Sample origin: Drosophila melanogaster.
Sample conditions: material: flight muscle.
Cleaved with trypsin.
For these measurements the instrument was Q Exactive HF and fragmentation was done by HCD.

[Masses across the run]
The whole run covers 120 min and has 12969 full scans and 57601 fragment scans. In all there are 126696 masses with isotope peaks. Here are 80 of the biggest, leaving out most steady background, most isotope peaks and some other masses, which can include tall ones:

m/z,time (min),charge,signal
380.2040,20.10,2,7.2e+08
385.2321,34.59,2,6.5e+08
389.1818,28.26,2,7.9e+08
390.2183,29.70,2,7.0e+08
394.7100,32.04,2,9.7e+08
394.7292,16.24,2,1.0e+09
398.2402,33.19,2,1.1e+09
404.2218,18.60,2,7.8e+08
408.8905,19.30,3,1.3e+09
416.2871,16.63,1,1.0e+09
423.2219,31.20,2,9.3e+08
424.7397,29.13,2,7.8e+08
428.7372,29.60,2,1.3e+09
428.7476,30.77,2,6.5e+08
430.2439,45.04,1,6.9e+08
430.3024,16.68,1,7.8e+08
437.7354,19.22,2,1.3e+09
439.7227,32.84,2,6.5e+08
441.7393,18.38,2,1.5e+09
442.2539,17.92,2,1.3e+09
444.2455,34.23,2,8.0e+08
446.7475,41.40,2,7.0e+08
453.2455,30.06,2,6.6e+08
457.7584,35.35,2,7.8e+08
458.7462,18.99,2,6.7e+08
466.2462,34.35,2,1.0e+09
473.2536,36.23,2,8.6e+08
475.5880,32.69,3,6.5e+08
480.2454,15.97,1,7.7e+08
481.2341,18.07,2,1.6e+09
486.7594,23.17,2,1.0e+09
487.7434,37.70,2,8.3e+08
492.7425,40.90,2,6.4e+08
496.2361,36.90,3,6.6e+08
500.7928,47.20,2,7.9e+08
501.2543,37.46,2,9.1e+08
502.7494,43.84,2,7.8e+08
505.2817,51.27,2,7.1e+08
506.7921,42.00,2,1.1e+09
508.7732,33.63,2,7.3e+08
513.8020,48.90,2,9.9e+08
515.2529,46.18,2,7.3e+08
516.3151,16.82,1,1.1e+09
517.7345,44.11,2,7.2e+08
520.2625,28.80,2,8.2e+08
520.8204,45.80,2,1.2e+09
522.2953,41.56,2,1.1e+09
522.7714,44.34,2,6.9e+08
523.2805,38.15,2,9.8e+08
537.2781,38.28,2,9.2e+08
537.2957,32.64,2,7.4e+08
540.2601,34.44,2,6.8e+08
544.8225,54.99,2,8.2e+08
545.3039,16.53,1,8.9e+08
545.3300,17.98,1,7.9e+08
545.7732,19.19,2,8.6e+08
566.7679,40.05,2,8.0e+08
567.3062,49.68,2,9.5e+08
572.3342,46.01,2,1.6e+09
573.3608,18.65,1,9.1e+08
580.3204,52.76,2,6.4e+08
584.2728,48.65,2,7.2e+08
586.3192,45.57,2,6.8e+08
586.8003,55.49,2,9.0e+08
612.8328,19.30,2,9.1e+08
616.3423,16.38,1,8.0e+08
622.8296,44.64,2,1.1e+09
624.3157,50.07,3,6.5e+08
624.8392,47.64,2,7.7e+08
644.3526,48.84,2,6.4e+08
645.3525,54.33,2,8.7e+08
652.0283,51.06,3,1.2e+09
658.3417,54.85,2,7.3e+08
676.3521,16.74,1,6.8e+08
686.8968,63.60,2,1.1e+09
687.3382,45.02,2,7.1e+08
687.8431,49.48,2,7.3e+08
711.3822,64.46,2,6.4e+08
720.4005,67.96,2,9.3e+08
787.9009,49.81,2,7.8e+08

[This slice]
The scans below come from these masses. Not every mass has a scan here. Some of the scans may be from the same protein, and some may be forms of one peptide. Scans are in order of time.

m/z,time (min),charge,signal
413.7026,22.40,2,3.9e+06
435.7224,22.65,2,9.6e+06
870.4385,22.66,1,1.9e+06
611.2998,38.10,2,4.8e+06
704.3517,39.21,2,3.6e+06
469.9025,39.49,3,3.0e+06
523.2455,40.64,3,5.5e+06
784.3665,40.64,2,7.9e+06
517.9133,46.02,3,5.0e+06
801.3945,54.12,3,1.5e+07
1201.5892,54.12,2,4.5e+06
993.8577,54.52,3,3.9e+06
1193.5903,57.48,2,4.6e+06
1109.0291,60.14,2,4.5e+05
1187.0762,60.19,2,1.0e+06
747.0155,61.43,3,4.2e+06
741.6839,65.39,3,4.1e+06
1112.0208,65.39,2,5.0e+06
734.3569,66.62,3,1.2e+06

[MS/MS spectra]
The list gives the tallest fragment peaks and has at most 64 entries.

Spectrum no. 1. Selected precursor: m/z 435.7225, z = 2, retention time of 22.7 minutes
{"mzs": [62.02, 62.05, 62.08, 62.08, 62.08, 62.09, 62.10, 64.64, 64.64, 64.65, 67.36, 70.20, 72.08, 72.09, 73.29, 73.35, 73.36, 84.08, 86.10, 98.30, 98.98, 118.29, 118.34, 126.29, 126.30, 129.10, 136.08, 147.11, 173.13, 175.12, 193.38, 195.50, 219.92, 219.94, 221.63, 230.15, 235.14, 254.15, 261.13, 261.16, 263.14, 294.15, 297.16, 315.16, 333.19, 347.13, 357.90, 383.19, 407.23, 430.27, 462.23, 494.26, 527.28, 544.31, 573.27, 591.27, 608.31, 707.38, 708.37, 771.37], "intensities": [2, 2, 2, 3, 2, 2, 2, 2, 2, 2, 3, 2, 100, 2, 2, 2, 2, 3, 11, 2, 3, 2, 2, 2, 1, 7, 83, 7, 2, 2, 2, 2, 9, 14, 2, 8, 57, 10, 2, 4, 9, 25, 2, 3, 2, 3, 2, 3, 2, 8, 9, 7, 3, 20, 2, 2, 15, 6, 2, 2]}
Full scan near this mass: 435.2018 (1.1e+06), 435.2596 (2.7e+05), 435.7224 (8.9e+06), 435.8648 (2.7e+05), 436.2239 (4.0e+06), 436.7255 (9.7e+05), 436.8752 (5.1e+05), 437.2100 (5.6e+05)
Identified fragments: {"y1": 147.11, "y2": 294.15, "y3": 407.23, "y4": 494.26, "y5": 608.31, "y6": 771.37, "b2": 263.14, "y1-H2O": 129.10, "y2-CH4SO": 230.15, "y4-CH4SO": 430.27, "y5-CH4SO": 544.31, "y5-NH3": 591.27, "y6-CH4SO": 707.38, "a2": 235.14, "int(NSI-H2O)": 297.16, "int(NSI)": 315.16, "imm. V": 72.08, "imm. K-NH3": 84.08, "imm. L/I": 86.10, "imm. Y": 136.08}
Candidate: VYNSIM[+15.9949]K
Confidence: 0.99
From: Actin, indirect flight muscle (Act88F, P83967) (or a close relative)

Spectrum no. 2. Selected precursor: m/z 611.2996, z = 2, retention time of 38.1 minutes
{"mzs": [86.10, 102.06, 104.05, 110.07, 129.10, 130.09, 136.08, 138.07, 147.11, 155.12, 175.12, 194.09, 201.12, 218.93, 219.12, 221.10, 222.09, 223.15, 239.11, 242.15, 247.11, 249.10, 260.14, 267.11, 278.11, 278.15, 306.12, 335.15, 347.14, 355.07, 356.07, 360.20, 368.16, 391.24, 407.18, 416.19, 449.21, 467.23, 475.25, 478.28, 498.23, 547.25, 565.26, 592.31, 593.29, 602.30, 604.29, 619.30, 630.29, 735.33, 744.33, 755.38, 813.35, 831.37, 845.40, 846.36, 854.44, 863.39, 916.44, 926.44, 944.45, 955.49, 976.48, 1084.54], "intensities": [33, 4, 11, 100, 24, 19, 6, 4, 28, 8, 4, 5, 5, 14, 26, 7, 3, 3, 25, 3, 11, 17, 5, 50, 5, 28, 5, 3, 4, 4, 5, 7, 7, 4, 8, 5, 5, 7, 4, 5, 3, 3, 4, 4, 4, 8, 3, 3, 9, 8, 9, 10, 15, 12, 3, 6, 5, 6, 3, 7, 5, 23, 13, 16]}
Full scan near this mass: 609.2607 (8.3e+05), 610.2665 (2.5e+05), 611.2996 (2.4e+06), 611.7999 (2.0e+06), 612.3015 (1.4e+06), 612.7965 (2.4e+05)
Identified fragments: {"y1": 147.11, "y2": 278.15, "y3": 391.24, "y5": 592.31, "y6": 755.38, "y7": 854.44, "y8": 955.49, "y9": 1084.54, "b2": 267.11, "b3": 368.16, "b4": 467.23, "b5": 630.29, "b6": 744.33, "b7": 831.37, "b7 2+": 416.19, "b8": 944.45, "y1-H2O": 129.10, "y1-NH3": 130.09, "y2-H2O": 260.14, "b2-H2O": 249.10, "b4-H2O": 449.21, "b7-H2O": 813.35, "b7-H2O 2+": 407.18, "b8-H2O": 926.44, "a2": 239.11, "p-H2O 2+": 602.30, "int(TV)": 201.12, "int(YN)": 278.11, "imm. L/I": 86.10, "imm. E": 102.06, "imm. M": 104.05, "imm. H": 110.07, "imm. Y": 136.08}
Candidate: HETVYNSIMK
Confidence: 0.99
From: Actin, indirect flight muscle (Act88F, P83967) (or a close relative)

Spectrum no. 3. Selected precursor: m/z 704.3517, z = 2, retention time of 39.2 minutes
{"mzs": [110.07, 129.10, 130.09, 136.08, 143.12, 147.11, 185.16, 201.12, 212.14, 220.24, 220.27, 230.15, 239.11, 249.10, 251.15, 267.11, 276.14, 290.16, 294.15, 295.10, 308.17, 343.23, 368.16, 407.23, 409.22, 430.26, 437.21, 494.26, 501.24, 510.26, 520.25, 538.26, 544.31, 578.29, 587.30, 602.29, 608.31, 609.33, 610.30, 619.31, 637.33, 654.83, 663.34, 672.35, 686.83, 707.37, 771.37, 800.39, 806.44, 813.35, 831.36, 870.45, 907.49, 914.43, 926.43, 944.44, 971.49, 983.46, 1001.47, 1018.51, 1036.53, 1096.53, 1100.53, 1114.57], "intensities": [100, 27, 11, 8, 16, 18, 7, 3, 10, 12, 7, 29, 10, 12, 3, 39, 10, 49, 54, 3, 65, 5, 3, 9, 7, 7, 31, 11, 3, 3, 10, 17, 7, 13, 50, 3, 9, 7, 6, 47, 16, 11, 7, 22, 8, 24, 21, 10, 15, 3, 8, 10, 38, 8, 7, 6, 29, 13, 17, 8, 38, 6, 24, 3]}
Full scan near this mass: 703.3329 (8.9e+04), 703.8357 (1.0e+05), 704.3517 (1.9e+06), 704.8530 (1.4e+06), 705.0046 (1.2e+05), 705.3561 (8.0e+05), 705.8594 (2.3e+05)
Compared with scan 1, the neutral mass is about 537.26 Da heavier. Shared peaks include scan 1's y1, y2, y3, y4, y5 and y6. Moved by the same mass: scan 1's b2 to 800.39 (b7 here).
Identified fragments: {"y1": 147.11, "y2": 294.15, "y3": 407.23, "y4": 494.26, "y5": 608.31, "y6": 771.37, "y7": 870.45, "y8": 971.49, "y9": 1100.53, "y10 2+": 619.31, "b3": 308.17, "b4": 437.21, "b5": 538.26, "b6": 637.33, "b7": 800.39, "b8": 914.43, "b9": 1001.47, "b9 2+": 501.24, "b10": 1114.57, "y1-H2O": 129.10, "y1-NH3": 130.09, "y2-CH4SO": 230.15, "y2-H2O": 276.14, "y3-CH4SO": 343.23, "y4-CH4SO": 430.26, "y5-CH4SO": 544.31, "y6-CH4SO": 707.37, "y7-CH4SO": 806.44, "y8-CH4SO": 907.49, "y9-CH4SO": 1036.53, "y10-CH4SO 2+": 587.30, "y10-H2O 2+": 610.30, "b3-H2O": 290.16, "b5-H2O": 520.25, "b9-H2O": 983.46, "b10-H2O": 1096.53, "a2": 143.12, "a4": 409.22, "p-CH4SO 2+": 672.35, "int(TV)": 201.12, "int(HE-CO)": 239.11, "int(HE-H2O)": 249.10, "int(IH)": 251.15, "int(HE)": 267.11, "int(HET)": 368.16, "imm. H": 110.07, "imm. Y": 136.08}
Candidate: GIHETVYNSIM[+15.9949]K
Confidence: 0.99
From: Actin, indirect flight muscle (Act88F, P83967) (or a close relative)

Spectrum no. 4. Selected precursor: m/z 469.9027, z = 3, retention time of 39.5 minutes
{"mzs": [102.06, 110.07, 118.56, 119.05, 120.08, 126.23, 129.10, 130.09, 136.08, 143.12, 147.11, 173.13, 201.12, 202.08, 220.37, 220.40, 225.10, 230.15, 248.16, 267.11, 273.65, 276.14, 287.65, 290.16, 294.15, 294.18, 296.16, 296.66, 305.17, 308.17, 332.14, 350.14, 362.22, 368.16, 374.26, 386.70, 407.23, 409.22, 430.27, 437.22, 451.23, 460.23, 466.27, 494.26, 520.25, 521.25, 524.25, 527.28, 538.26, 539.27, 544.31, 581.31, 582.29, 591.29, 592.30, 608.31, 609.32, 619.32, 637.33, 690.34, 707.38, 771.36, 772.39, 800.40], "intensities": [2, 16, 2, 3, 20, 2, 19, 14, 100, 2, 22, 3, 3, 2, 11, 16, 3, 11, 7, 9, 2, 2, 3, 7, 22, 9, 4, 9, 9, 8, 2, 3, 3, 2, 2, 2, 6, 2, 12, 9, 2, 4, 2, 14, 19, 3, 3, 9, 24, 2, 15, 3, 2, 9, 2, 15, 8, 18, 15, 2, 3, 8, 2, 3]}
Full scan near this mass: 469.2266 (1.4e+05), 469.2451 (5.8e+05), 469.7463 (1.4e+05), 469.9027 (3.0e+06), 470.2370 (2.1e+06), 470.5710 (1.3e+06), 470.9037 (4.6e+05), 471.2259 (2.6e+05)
The same neutral mass as scan 3, in a different charge state and at about the same time. Recurring here: scan 3's b6, b7, y1, y2, y3, y4, y5 and y6.
Identified fragments: {"y1": 147.11, "y2": 294.15, "y3": 407.23, "y4": 494.26, "y5": 608.31, "y6": 771.36, "b3": 308.17, "b4": 437.22, "b5": 538.26, "b6": 637.33, "b7": 800.40, "y1-H2O": 129.10, "y1-NH3": 130.09, "y2-CH4SO": 230.15, "y2-H2O": 276.14, "y4-CH4SO": 430.27, "y5-CH4SO": 544.31, "y6-CH4SO": 707.38, "b3-H2O": 290.16, "b5-H2O": 520.25, "b6-H2O": 619.32, "a2": 143.12, "a4": 409.22, "a7": 772.39, "int(TV-CO)": 173.13, "int(TV)": 201.12, "int(NS)": 202.08, "int(HE)": 267.11, "int(HET-H2O)": 350.14, "int(HET)": 368.16, "imm. E": 102.06, "imm. H": 110.07, "imm. Y": 136.08}
Candidate: GIHETVYNSIM[+15.9949]K
Confidence: 0.99
From: Actin, indirect flight muscle (Act88F, P83967) (or a close relative)

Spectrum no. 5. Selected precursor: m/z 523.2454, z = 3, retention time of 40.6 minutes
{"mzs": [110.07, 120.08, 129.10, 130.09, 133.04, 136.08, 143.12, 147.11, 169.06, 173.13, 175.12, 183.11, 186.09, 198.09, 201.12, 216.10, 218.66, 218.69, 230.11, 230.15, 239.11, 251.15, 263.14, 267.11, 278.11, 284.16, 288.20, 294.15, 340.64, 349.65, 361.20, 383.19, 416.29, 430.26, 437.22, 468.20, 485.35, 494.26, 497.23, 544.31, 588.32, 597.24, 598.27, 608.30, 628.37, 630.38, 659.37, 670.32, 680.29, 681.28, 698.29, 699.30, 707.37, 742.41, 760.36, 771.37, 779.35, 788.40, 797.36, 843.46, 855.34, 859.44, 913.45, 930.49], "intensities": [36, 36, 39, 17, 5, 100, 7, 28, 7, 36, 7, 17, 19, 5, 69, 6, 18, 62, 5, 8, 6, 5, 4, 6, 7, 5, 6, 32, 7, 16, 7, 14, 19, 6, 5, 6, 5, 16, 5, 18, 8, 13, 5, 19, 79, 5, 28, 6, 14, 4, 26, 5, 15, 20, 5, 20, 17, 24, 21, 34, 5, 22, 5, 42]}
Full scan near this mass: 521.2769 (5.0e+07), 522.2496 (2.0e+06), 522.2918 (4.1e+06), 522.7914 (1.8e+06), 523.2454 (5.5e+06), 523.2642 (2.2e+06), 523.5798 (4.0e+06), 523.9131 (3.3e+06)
Against scan 3, the neutral mass is about 160.03 Da heavier. The peaks in common include that scan's y1, y2, y4, y5 and y6. Moved by the same mass: that scan's b3 to 468.20 (b4 here), b4 to 597.24 (b5 here), b5 to 698.29 (b6 here), b6 to 797.36 (b7 here).
Identified fragments: {"y1": 147.11, "y2": 294.15, "y4": 494.26, "y5": 608.30, "y6": 771.37, "b4": 468.20, "b5": 597.24, "b6": 698.29, "b6 2+": 349.65, "b7": 797.36, "y1-H2O": 129.10, "y1-NH3": 130.09, "y2-CH4SO": 230.15, "y4-CH4SO": 430.26, "y5-CH4SO": 544.31, "y6-CH4SO": 707.37, "b6-H2O 2+": 340.64, "b7-H2O": 779.35, "a1": 133.04, "imm. H": 110.07, "imm. Y": 136.08}
Candidate: C[+57.0215]GIHETVYNSIM[+15.9949]K
Confidence: 0.99
From: Actin, indirect flight muscle (Act88F, P83967) (or a close relative)

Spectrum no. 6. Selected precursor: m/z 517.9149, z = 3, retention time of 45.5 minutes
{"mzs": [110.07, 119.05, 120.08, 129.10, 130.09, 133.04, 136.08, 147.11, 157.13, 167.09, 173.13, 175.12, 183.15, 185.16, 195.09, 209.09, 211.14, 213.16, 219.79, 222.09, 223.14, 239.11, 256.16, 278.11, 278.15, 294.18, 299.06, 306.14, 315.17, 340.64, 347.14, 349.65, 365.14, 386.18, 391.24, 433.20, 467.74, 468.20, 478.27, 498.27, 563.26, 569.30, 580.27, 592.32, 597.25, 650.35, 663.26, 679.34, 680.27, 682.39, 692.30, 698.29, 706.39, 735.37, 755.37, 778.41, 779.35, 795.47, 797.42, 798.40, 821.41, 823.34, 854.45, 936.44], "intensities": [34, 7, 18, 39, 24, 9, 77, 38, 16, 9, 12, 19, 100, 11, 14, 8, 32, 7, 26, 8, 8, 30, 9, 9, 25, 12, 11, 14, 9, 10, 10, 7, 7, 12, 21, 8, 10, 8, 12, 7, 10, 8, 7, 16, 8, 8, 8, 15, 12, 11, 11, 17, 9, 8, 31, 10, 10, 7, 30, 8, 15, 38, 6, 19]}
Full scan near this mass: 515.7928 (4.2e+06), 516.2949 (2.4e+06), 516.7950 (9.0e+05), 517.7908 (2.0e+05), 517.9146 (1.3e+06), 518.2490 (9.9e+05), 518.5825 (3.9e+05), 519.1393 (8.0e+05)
Compared with scan 5, the neutral mass is about 15.99 Da lighter. Recurring here: that scan's b4, b5, b6, b6 2+ and y1. Moved by the same mass: that scan's y2 to 278.15, y4 to 478.27, y5 to 592.32, y6 to 755.37.
Identified fragments: {"y1": 147.11, "y2": 278.15, "y3": 391.24, "y4": 478.27, "y5": 592.32, "y6": 755.37, "y7": 854.45, "b4": 468.20, "b5": 597.25, "b6": 698.29, "b6 2+": 349.65, "y1-H2O": 129.10, "y1-NH3": 130.09, "b6-H2O 2+": 340.64, "b7-H2O": 779.35, "a1": 133.04, "int(NSI)": 315.17, "int(YNS-H2O)": 347.14, "int(YNS)": 365.14, "imm. H": 110.07, "imm. Y": 136.08}
Candidate: C[+57.0215]GIHETVYNSIMK
Confidence: 0.99
From: Actin, indirect flight muscle (Act88F, P83967) (or a close relative)

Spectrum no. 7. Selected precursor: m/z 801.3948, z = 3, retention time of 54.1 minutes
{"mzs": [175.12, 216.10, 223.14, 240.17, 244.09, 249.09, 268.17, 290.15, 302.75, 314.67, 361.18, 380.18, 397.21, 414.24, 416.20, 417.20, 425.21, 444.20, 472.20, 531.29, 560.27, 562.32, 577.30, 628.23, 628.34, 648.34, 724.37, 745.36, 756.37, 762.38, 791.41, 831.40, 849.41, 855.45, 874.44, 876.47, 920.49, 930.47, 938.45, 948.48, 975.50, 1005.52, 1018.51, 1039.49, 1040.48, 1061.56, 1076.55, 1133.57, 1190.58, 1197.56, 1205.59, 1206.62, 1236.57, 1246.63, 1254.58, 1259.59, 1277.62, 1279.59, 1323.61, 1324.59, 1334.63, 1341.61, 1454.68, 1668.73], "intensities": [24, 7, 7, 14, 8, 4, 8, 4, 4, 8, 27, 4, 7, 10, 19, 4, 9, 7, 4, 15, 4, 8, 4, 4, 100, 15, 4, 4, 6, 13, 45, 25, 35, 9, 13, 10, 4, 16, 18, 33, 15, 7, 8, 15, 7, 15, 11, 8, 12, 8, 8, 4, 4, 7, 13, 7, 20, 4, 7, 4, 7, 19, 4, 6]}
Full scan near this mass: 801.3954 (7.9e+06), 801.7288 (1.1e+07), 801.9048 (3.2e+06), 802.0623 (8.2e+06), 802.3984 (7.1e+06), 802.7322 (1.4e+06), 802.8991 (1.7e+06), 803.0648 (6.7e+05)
Identified fragments: {"y1": 175.12, "y2": 290.15, "y3": 361.18, "y5": 531.29, "y6": 628.34, "y6 2+": 314.67, "y7": 791.41, "y8": 938.45, "y9": 1039.49, "y11": 1197.56, "y12": 1254.58, "y13": 1341.61, "b3": 414.24, "b4": 577.30, "b5": 648.34, "b6": 762.38, "b7": 849.41, "b7 2+": 425.21, "b8": 948.48, "b9": 1061.56, "y8-CH4SO": 874.44, "y9-CH4SO": 975.50, "y12-CH4SO": 1190.58, "y12-H2O": 1236.57, "y13-H2O": 1323.61, "y13-NH3": 1324.59, "b3-NH3": 397.21, "b4-NH3": 560.27, "b6-NH3": 745.36, "b7-H2O": 831.40, "b7-H2O 2+": 416.20, "b8-H2O": 930.47, "a8": 920.49, "int(GGT)": 216.10, "int(TM[+15.9949])": 249.09, "int(PGI)": 268.17}
Candidate: [+57.0215]-KDLYANSVLSGGTTM[+15.9949]YPGIADR
Confidence: 0.45
Not ruled out: K[+57.0215]DLYANSVLSGGTTM[+15.9949]YPGIADR, probability 0.30
Positional isomers that this scan does not fully resolve.
From: Actin, indirect flight muscle (Act88F, P83967), if the peptide is right

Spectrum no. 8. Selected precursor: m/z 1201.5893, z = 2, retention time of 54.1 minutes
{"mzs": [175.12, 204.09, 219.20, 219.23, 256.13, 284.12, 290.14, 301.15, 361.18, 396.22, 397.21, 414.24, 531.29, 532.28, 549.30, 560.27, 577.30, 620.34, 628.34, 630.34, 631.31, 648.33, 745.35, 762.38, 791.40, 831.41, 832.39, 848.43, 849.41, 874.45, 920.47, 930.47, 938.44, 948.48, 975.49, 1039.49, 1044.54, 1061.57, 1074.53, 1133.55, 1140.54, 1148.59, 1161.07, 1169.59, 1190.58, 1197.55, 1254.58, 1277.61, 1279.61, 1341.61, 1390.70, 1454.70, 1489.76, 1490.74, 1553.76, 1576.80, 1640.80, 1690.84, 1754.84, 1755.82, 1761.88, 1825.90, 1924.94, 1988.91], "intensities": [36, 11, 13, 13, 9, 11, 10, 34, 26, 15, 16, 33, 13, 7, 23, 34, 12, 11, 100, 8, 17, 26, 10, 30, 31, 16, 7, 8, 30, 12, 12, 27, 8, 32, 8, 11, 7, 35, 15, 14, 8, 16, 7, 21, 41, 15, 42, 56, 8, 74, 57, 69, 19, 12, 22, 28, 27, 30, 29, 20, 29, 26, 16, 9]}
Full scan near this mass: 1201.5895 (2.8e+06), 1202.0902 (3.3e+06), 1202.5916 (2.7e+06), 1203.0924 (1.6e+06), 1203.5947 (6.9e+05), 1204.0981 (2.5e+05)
Identified fragments: {"y1": 175.12, "y2": 290.14, "y3": 361.18, "y5": 531.29, "y6": 628.34, "y7": 791.40, "y8": 938.44, "y9": 1039.49, "y10": 1140.54, "y11": 1197.55, "y12": 1254.58, "y13": 1341.61, "y14": 1454.70, "y15": 1553.76, "y16": 1640.80, "y17": 1754.84, "b2": 301.15, "b3": 414.24, "b4": 577.30, "b5": 648.33, "b6": 762.38, "b7": 849.41, "b8": 948.48, "b9": 1061.57, "b10": 1148.59, "y8-CH4SO": 874.45, "y9-CH4SO": 975.49, "y11-CH4SO": 1133.55, "y12-CH4SO": 1190.58, "y13-CH4SO": 1277.61, "y14-CH4SO": 1390.70, "y15-CH4SO": 1489.76, "y16-CH4SO": 1576.80, "y17-CH4SO": 1690.84, "y18-CH4SO": 1761.88, "y19-CH4SO": 1924.94, "b2-NH3": 284.12, "b3-H2O": 396.22, "b3-NH3": 397.21, "b4-NH3": 560.27, "b5-NH3": 631.31, "b6-NH3": 745.35, "b7-H2O": 831.41, "b7-NH3": 832.39, "b8-H2O": 930.47, "b9-NH3": 1044.54, "a4": 549.30, "a5": 620.34, "p-CH4SO 2+": 1169.59}
Candidate: [+57.0215]-KDLYANSVLSGGTTM[+15.9949]YPGIADR
Confidence: 0.70
From: Actin, indirect flight muscle (Act88F, P83967), if the peptide is right

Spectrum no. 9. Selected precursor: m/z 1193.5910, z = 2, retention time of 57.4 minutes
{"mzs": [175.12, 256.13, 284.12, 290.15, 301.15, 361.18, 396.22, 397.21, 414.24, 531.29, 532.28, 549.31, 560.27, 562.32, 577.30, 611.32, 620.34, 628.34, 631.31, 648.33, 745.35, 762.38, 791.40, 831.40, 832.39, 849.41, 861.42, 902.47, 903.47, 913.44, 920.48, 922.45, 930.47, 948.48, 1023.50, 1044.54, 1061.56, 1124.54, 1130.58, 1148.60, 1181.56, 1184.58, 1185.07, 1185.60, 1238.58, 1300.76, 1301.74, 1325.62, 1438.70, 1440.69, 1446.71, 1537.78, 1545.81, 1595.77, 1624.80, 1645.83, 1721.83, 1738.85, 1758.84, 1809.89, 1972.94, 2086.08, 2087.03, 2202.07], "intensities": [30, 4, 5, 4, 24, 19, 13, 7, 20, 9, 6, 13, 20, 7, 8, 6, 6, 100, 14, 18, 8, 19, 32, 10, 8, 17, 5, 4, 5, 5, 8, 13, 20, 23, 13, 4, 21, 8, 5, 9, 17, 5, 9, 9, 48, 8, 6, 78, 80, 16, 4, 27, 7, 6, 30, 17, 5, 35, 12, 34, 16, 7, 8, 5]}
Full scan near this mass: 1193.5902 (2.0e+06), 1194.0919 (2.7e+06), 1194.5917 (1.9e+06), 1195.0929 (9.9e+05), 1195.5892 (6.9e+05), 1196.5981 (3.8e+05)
Identified fragments: {"y1": 175.12, "y2": 290.15, "y3": 361.18, "y5": 531.29, "y6": 628.34, "y7": 791.40, "y8": 922.45, "y9": 1023.50, "y10": 1124.54, "y11": 1181.56, "y12": 1238.58, "y13": 1325.62, "y14": 1438.70, "y15": 1537.78, "y16": 1624.80, "y17": 1738.85, "y18": 1809.89, "y19": 1972.94, "b2": 301.15, "b3": 414.24, "b4": 577.30, "b5": 648.33, "b6": 762.38, "b7": 849.41, "b8": 948.48, "b9": 1061.56, "b10": 1148.60, "b15": 1595.77, "b16": 1758.84, "y6-NH3": 611.32, "y17-NH3": 1721.83, "b2-NH3": 284.12, "b3-H2O": 396.22, "b3-NH3": 397.21, "b4-NH3": 560.27, "b5-NH3": 631.31, "b6-NH3": 745.35, "b7-H2O": 831.40, "b7-NH3": 832.39, "b8-H2O": 930.47, "b9-NH3": 1044.54, "b10-H2O": 1130.58, "a4": 549.31, "a5": 620.34, "a8": 920.48, "p-H2O 2+": 1184.58, "p-NH3 2+": 1185.07}
Candidate: [+57.0215]-KDLYANSVLSGGTTMYPGIADR
Confidence: 0.70
From: Actin, indirect flight muscle (Act88F, P83967), if the peptide is right

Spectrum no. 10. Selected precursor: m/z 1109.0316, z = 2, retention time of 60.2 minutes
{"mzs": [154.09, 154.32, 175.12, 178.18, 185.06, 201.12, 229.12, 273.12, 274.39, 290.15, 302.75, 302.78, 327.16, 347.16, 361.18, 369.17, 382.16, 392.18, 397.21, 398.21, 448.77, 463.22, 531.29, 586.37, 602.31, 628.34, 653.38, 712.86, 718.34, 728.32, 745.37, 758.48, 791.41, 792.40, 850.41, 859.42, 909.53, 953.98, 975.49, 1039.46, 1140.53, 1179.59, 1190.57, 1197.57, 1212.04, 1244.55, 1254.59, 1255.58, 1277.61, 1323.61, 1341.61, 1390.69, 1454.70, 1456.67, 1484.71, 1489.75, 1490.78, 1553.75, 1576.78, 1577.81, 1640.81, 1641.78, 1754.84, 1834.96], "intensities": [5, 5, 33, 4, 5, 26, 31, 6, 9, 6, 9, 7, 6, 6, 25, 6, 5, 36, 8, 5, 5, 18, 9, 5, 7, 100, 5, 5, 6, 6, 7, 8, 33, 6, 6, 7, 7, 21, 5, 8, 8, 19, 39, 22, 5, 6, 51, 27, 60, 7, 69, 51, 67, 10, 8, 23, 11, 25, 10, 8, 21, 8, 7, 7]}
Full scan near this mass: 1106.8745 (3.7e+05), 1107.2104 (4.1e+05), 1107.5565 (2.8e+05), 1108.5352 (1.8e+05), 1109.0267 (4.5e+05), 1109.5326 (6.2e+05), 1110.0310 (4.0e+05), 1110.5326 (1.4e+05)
Identified fragments: {"y1": 175.12, "y2": 290.15, "y3": 361.18, "y5": 531.29, "y6": 628.34, "y7": 791.41, "y10": 1140.53, "y11": 1197.57, "y12": 1254.59, "y13": 1341.61, "y14": 1454.70, "y15": 1553.75, "y16": 1640.81, "y17": 1754.84, "b2": 229.12, "b3": 392.18, "b4": 463.22, "y2-NH3": 273.12, "y9-CH4SO": 975.49, "y13-CH4SO": 1277.61, "y13-H2O": 1323.61, "y14-CH4SO": 1390.69, "b7-H2O": 745.37, "b8-NH3": 859.42, "a2": 201.12}
Candidate: DLYANSVLSGGTTM[+15.9949]YPGIADR
Confidence: 0.99
From: Actin, indirect flight muscle (Act88F, P83967)

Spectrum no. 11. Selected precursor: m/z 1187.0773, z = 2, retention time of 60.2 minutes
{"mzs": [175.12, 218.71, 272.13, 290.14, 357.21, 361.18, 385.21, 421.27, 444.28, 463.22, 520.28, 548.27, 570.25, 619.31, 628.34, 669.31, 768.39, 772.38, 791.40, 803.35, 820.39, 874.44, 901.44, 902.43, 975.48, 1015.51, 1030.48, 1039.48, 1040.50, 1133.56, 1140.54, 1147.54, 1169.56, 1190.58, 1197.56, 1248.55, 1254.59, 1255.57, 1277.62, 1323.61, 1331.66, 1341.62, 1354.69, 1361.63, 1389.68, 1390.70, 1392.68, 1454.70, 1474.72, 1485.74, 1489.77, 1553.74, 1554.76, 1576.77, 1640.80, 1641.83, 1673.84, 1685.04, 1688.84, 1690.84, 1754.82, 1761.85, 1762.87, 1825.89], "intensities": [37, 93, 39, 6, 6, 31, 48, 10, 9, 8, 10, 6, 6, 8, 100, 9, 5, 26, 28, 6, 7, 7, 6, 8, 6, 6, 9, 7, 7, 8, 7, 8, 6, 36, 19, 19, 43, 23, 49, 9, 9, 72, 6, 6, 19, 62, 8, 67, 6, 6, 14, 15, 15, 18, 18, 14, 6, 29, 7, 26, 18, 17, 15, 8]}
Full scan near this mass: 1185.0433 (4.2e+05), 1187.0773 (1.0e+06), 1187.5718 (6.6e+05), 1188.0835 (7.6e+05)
Relative to scan 10, this peptide measures about 156.09 Da heavier. Recurring here: that scan's y10, y11, y12, y13, y14, y15, y16 and y17. Shifted by that mass: scan 10's b2 to 385.21 (b3 here), b3 to 548.27 (b4 here), b4 to 619.31 (b5 here).
Identified fragments: {"y1": 175.12, "y2": 290.14, "y3": 361.18, "y6": 628.34, "y7": 791.40, "y9": 1039.48, "y10": 1140.54, "y11": 1197.56, "y12": 1254.59, "y13": 1341.62, "y14": 1454.70, "y15": 1553.74, "y16": 1640.80, "y17": 1754.82, "y18": 1825.89, "b2": 272.13, "b3": 385.21, "b4": 548.27, "b5": 619.31, "b7": 820.39, "y8-CH4SO": 874.44, "y11-CH4SO": 1133.56, "y12-CH4SO": 1190.58, "y13-CH4SO": 1277.62, "y13-H2O": 1323.61, "y14-CH4SO": 1390.70, "y15-CH4SO": 1489.77, "y15-H2O 2+": 768.39, "y17-CH4SO": 1690.84, "b7-NH3": 803.35, "b8-H2O": 901.44, "b8-NH3": 902.43, "b9-NH3": 1015.51, "a3": 357.21, "a4": 520.28, "int(DLYA)": 463.22}
Candidate: K[+27.9949]DLYANSVLSGGTTM[+15.9949]YPGIADR
Confidence: 0.80
Not ruled out: [+27.9949]-KDLYANSVLSGGTTM[+15.9949]YPGIADR, probability 0.10
Positional isomers that this scan does not fully resolve.
From: Actin, indirect flight muscle (Act88F, P83967)

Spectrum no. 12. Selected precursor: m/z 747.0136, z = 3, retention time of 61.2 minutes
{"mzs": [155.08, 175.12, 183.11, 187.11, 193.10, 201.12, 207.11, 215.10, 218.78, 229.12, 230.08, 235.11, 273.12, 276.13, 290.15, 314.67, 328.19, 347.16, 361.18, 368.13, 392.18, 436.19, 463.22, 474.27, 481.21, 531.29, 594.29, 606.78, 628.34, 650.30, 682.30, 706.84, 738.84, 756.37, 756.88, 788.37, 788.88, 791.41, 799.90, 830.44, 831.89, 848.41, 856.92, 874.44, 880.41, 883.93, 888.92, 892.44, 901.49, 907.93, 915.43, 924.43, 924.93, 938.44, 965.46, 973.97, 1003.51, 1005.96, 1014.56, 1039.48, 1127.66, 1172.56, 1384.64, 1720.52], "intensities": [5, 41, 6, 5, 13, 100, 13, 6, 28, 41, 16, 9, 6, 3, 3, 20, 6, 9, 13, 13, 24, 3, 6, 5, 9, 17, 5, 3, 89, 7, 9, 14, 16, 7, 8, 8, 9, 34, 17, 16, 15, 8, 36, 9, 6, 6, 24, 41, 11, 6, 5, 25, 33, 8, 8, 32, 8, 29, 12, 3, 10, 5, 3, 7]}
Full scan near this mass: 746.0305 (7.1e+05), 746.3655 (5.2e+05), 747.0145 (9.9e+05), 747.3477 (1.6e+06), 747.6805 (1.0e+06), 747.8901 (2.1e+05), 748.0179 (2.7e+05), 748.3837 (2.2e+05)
Identified fragments: none
Candidate: unidentified

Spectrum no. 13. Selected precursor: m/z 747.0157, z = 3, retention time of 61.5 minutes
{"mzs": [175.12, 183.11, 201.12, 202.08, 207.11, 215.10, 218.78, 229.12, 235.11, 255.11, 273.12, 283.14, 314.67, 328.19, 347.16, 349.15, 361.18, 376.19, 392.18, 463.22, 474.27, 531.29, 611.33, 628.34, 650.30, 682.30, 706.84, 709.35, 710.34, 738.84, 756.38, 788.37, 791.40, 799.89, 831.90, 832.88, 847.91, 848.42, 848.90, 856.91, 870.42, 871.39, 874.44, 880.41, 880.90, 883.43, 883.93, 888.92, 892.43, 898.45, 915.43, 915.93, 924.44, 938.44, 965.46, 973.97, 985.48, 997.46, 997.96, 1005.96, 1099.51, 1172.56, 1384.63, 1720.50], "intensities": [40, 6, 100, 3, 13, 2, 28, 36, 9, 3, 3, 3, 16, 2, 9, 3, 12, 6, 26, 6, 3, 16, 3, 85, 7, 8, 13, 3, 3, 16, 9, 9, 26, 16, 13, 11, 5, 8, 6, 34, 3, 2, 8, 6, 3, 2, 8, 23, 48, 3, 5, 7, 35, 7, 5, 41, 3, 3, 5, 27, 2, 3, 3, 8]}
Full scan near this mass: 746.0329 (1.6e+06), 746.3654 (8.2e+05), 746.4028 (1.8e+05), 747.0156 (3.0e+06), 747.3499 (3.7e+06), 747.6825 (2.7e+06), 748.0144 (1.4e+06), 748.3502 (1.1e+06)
Identified fragments: none
Candidate: no peptide assigned

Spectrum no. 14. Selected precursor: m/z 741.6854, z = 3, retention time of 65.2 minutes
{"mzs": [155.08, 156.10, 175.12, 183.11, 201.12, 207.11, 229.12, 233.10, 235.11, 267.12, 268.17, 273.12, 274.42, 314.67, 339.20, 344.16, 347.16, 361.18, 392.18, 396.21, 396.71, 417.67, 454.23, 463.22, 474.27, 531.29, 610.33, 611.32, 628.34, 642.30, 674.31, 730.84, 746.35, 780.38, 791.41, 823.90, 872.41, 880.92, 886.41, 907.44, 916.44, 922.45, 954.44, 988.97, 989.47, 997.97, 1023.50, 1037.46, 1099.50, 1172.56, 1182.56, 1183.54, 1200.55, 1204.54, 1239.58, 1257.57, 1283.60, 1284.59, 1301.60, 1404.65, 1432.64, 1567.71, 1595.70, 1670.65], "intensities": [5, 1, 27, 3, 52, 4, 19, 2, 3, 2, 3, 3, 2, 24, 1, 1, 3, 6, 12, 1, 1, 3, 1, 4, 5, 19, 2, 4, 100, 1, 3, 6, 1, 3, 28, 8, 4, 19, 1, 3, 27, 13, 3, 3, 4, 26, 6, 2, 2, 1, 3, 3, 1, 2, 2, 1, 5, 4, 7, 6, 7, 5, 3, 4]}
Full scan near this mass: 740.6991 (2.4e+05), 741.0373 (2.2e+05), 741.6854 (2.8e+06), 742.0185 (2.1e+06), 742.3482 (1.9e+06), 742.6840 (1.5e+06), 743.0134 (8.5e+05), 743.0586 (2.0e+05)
Identified fragments: none
Candidate: unidentified

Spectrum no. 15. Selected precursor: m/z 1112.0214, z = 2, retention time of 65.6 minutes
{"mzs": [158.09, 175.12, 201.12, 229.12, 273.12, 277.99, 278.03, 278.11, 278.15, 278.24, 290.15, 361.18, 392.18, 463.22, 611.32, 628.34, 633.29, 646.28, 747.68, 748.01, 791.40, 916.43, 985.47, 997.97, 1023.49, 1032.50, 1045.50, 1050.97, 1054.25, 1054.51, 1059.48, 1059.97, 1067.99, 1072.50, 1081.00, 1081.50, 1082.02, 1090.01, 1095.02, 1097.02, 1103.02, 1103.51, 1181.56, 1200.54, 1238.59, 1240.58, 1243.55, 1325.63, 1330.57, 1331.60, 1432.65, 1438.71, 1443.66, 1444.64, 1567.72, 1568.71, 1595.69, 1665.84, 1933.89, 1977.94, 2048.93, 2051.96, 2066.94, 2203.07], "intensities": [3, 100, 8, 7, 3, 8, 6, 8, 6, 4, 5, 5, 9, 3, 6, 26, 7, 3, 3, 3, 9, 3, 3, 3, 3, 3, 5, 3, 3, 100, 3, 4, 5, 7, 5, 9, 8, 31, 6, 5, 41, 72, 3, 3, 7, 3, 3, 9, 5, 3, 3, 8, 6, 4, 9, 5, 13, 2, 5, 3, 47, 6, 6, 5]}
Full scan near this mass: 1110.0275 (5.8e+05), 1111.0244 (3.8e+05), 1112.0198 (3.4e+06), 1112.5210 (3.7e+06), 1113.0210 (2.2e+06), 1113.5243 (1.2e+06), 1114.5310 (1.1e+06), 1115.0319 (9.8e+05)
Identified fragments: none
Candidate: no confident match

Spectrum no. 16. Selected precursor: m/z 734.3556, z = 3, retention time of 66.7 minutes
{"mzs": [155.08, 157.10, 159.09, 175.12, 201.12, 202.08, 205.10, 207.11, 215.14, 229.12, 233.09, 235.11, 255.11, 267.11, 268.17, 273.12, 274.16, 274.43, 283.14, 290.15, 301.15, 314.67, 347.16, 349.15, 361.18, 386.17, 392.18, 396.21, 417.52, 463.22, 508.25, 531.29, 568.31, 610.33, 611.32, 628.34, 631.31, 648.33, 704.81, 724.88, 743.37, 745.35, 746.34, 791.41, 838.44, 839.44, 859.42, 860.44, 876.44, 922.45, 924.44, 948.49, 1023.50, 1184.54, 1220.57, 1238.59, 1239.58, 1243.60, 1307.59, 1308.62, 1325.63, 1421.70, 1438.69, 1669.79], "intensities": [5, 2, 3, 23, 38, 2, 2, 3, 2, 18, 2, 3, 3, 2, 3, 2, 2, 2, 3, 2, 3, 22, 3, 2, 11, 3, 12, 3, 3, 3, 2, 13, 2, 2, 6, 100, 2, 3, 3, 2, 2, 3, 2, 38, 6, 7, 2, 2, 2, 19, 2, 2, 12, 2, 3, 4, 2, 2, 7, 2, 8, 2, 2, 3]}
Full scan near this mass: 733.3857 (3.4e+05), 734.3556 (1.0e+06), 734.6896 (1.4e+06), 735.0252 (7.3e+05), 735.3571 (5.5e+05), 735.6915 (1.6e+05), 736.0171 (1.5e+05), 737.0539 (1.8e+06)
Compared with scan 10, the neutral mass is about 16.00 Da lighter. Recurring here: scan 10's b3, b4, y1, y2, y3, y5, y6 and y7. Moved by the same mass: scan 10's y12 to 1238.59, y13 to 1325.63, y14 to 1438.69.
Identified fragments: {"y1": 175.12, "y2": 290.15, "y3": 361.18, "y5": 531.29, "y6": 628.34, "y6 2+": 314.67, "y7": 791.41, "y7 2+": 396.21, "y8": 922.45, "y9": 1023.50, "y12": 1238.59, "y13": 1325.63, "y14": 1438.69, "b2": 229.12, "b3": 392.18, "b4": 463.22, "b8": 876.44, "y2-NH3": 273.12, "y6-H2O": 610.33, "y6-NH3": 611.32, "y12-H2O": 1220.57, "y13-H2O": 1307.59, "b7-H2O": 745.35, "b7-NH3": 746.34, "b8-NH3": 859.42, "a2": 201.12, "int(PG)": 155.08, "int(NS)": 202.08, "int(TM-CO)": 205.10, "int(YA-CO)": 207.11, "int(TM)": 233.09, "int(YA)": 235.11, "int(PGI)": 268.17, "int(NSV-H2O)": 283.14, "int(NSV)": 301.15, "int(YAN)": 349.15}
Candidate: DLYANSVLSGGTTMYPGIADR
Confidence: 0.99
From: Actin, indirect flight muscle (Act88F, P83967)

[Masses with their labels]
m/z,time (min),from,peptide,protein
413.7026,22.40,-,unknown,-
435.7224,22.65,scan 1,VYNSIM[+15.9949]K,Act88F (or a close relative)
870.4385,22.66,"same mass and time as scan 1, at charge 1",VYNSIM[+15.9949]K,Act88F (or a close relative)
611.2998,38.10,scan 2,HETVYNSIMK,Act88F (or a close relative)
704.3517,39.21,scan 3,GIHETVYNSIM[+15.9949]K,Act88F (or a close relative)
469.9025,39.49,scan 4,GIHETVYNSIM[+15.9949]K,Act88F (or a close relative)
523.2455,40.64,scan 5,C[+57.0215]GIHETVYNSIM[+15.9949]K,Act88F (or a close relative)
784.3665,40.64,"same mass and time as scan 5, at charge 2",C[+57.0215]GIHETVYNSIM[+15.9949]K,Act88F (or a close relative)
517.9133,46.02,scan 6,C[+57.0215]GIHETVYNSIMK,Act88F (or a close relative)
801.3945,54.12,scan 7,[+57.0215]-KDLYANSVLSGGTTM[+15.9949]YPGIADR (only a guess),"Act88F, if the peptide is right"
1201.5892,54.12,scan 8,[+57.0215]-KDLYANSVLSGGTTM[+15.9949]YPGIADR (uncertain),"Act88F, if the peptide is right"
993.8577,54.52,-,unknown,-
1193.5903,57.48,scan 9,[+57.0215]-KDLYANSVLSGGTTMYPGIADR (uncertain),"Act88F, if the peptide is right"
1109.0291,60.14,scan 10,DLYANSVLSGGTTM[+15.9949]YPGIADR,Act88F
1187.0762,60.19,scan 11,K[+27.9949]DLYANSVLSGGTTM[+15.9949]YPGIADR (site uncertain),Act88F
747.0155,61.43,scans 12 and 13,unknown,-
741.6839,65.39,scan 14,unknown,-
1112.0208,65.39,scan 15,unknown,-
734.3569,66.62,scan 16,DLYANSVLSGGTTMYPGIADR,Act88F

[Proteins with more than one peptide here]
- Scans 1, 2, 3, 4, 5, 6, 10, 11 and 16: 6 peptides of Actin, indirect flight muscle (Act88F, P83967). These scans cover residues 273-285 and 292-313 of its 376 residues. 4 of the peptides could also come from a close relative. Scans 7, 8 and 9 may belong here too.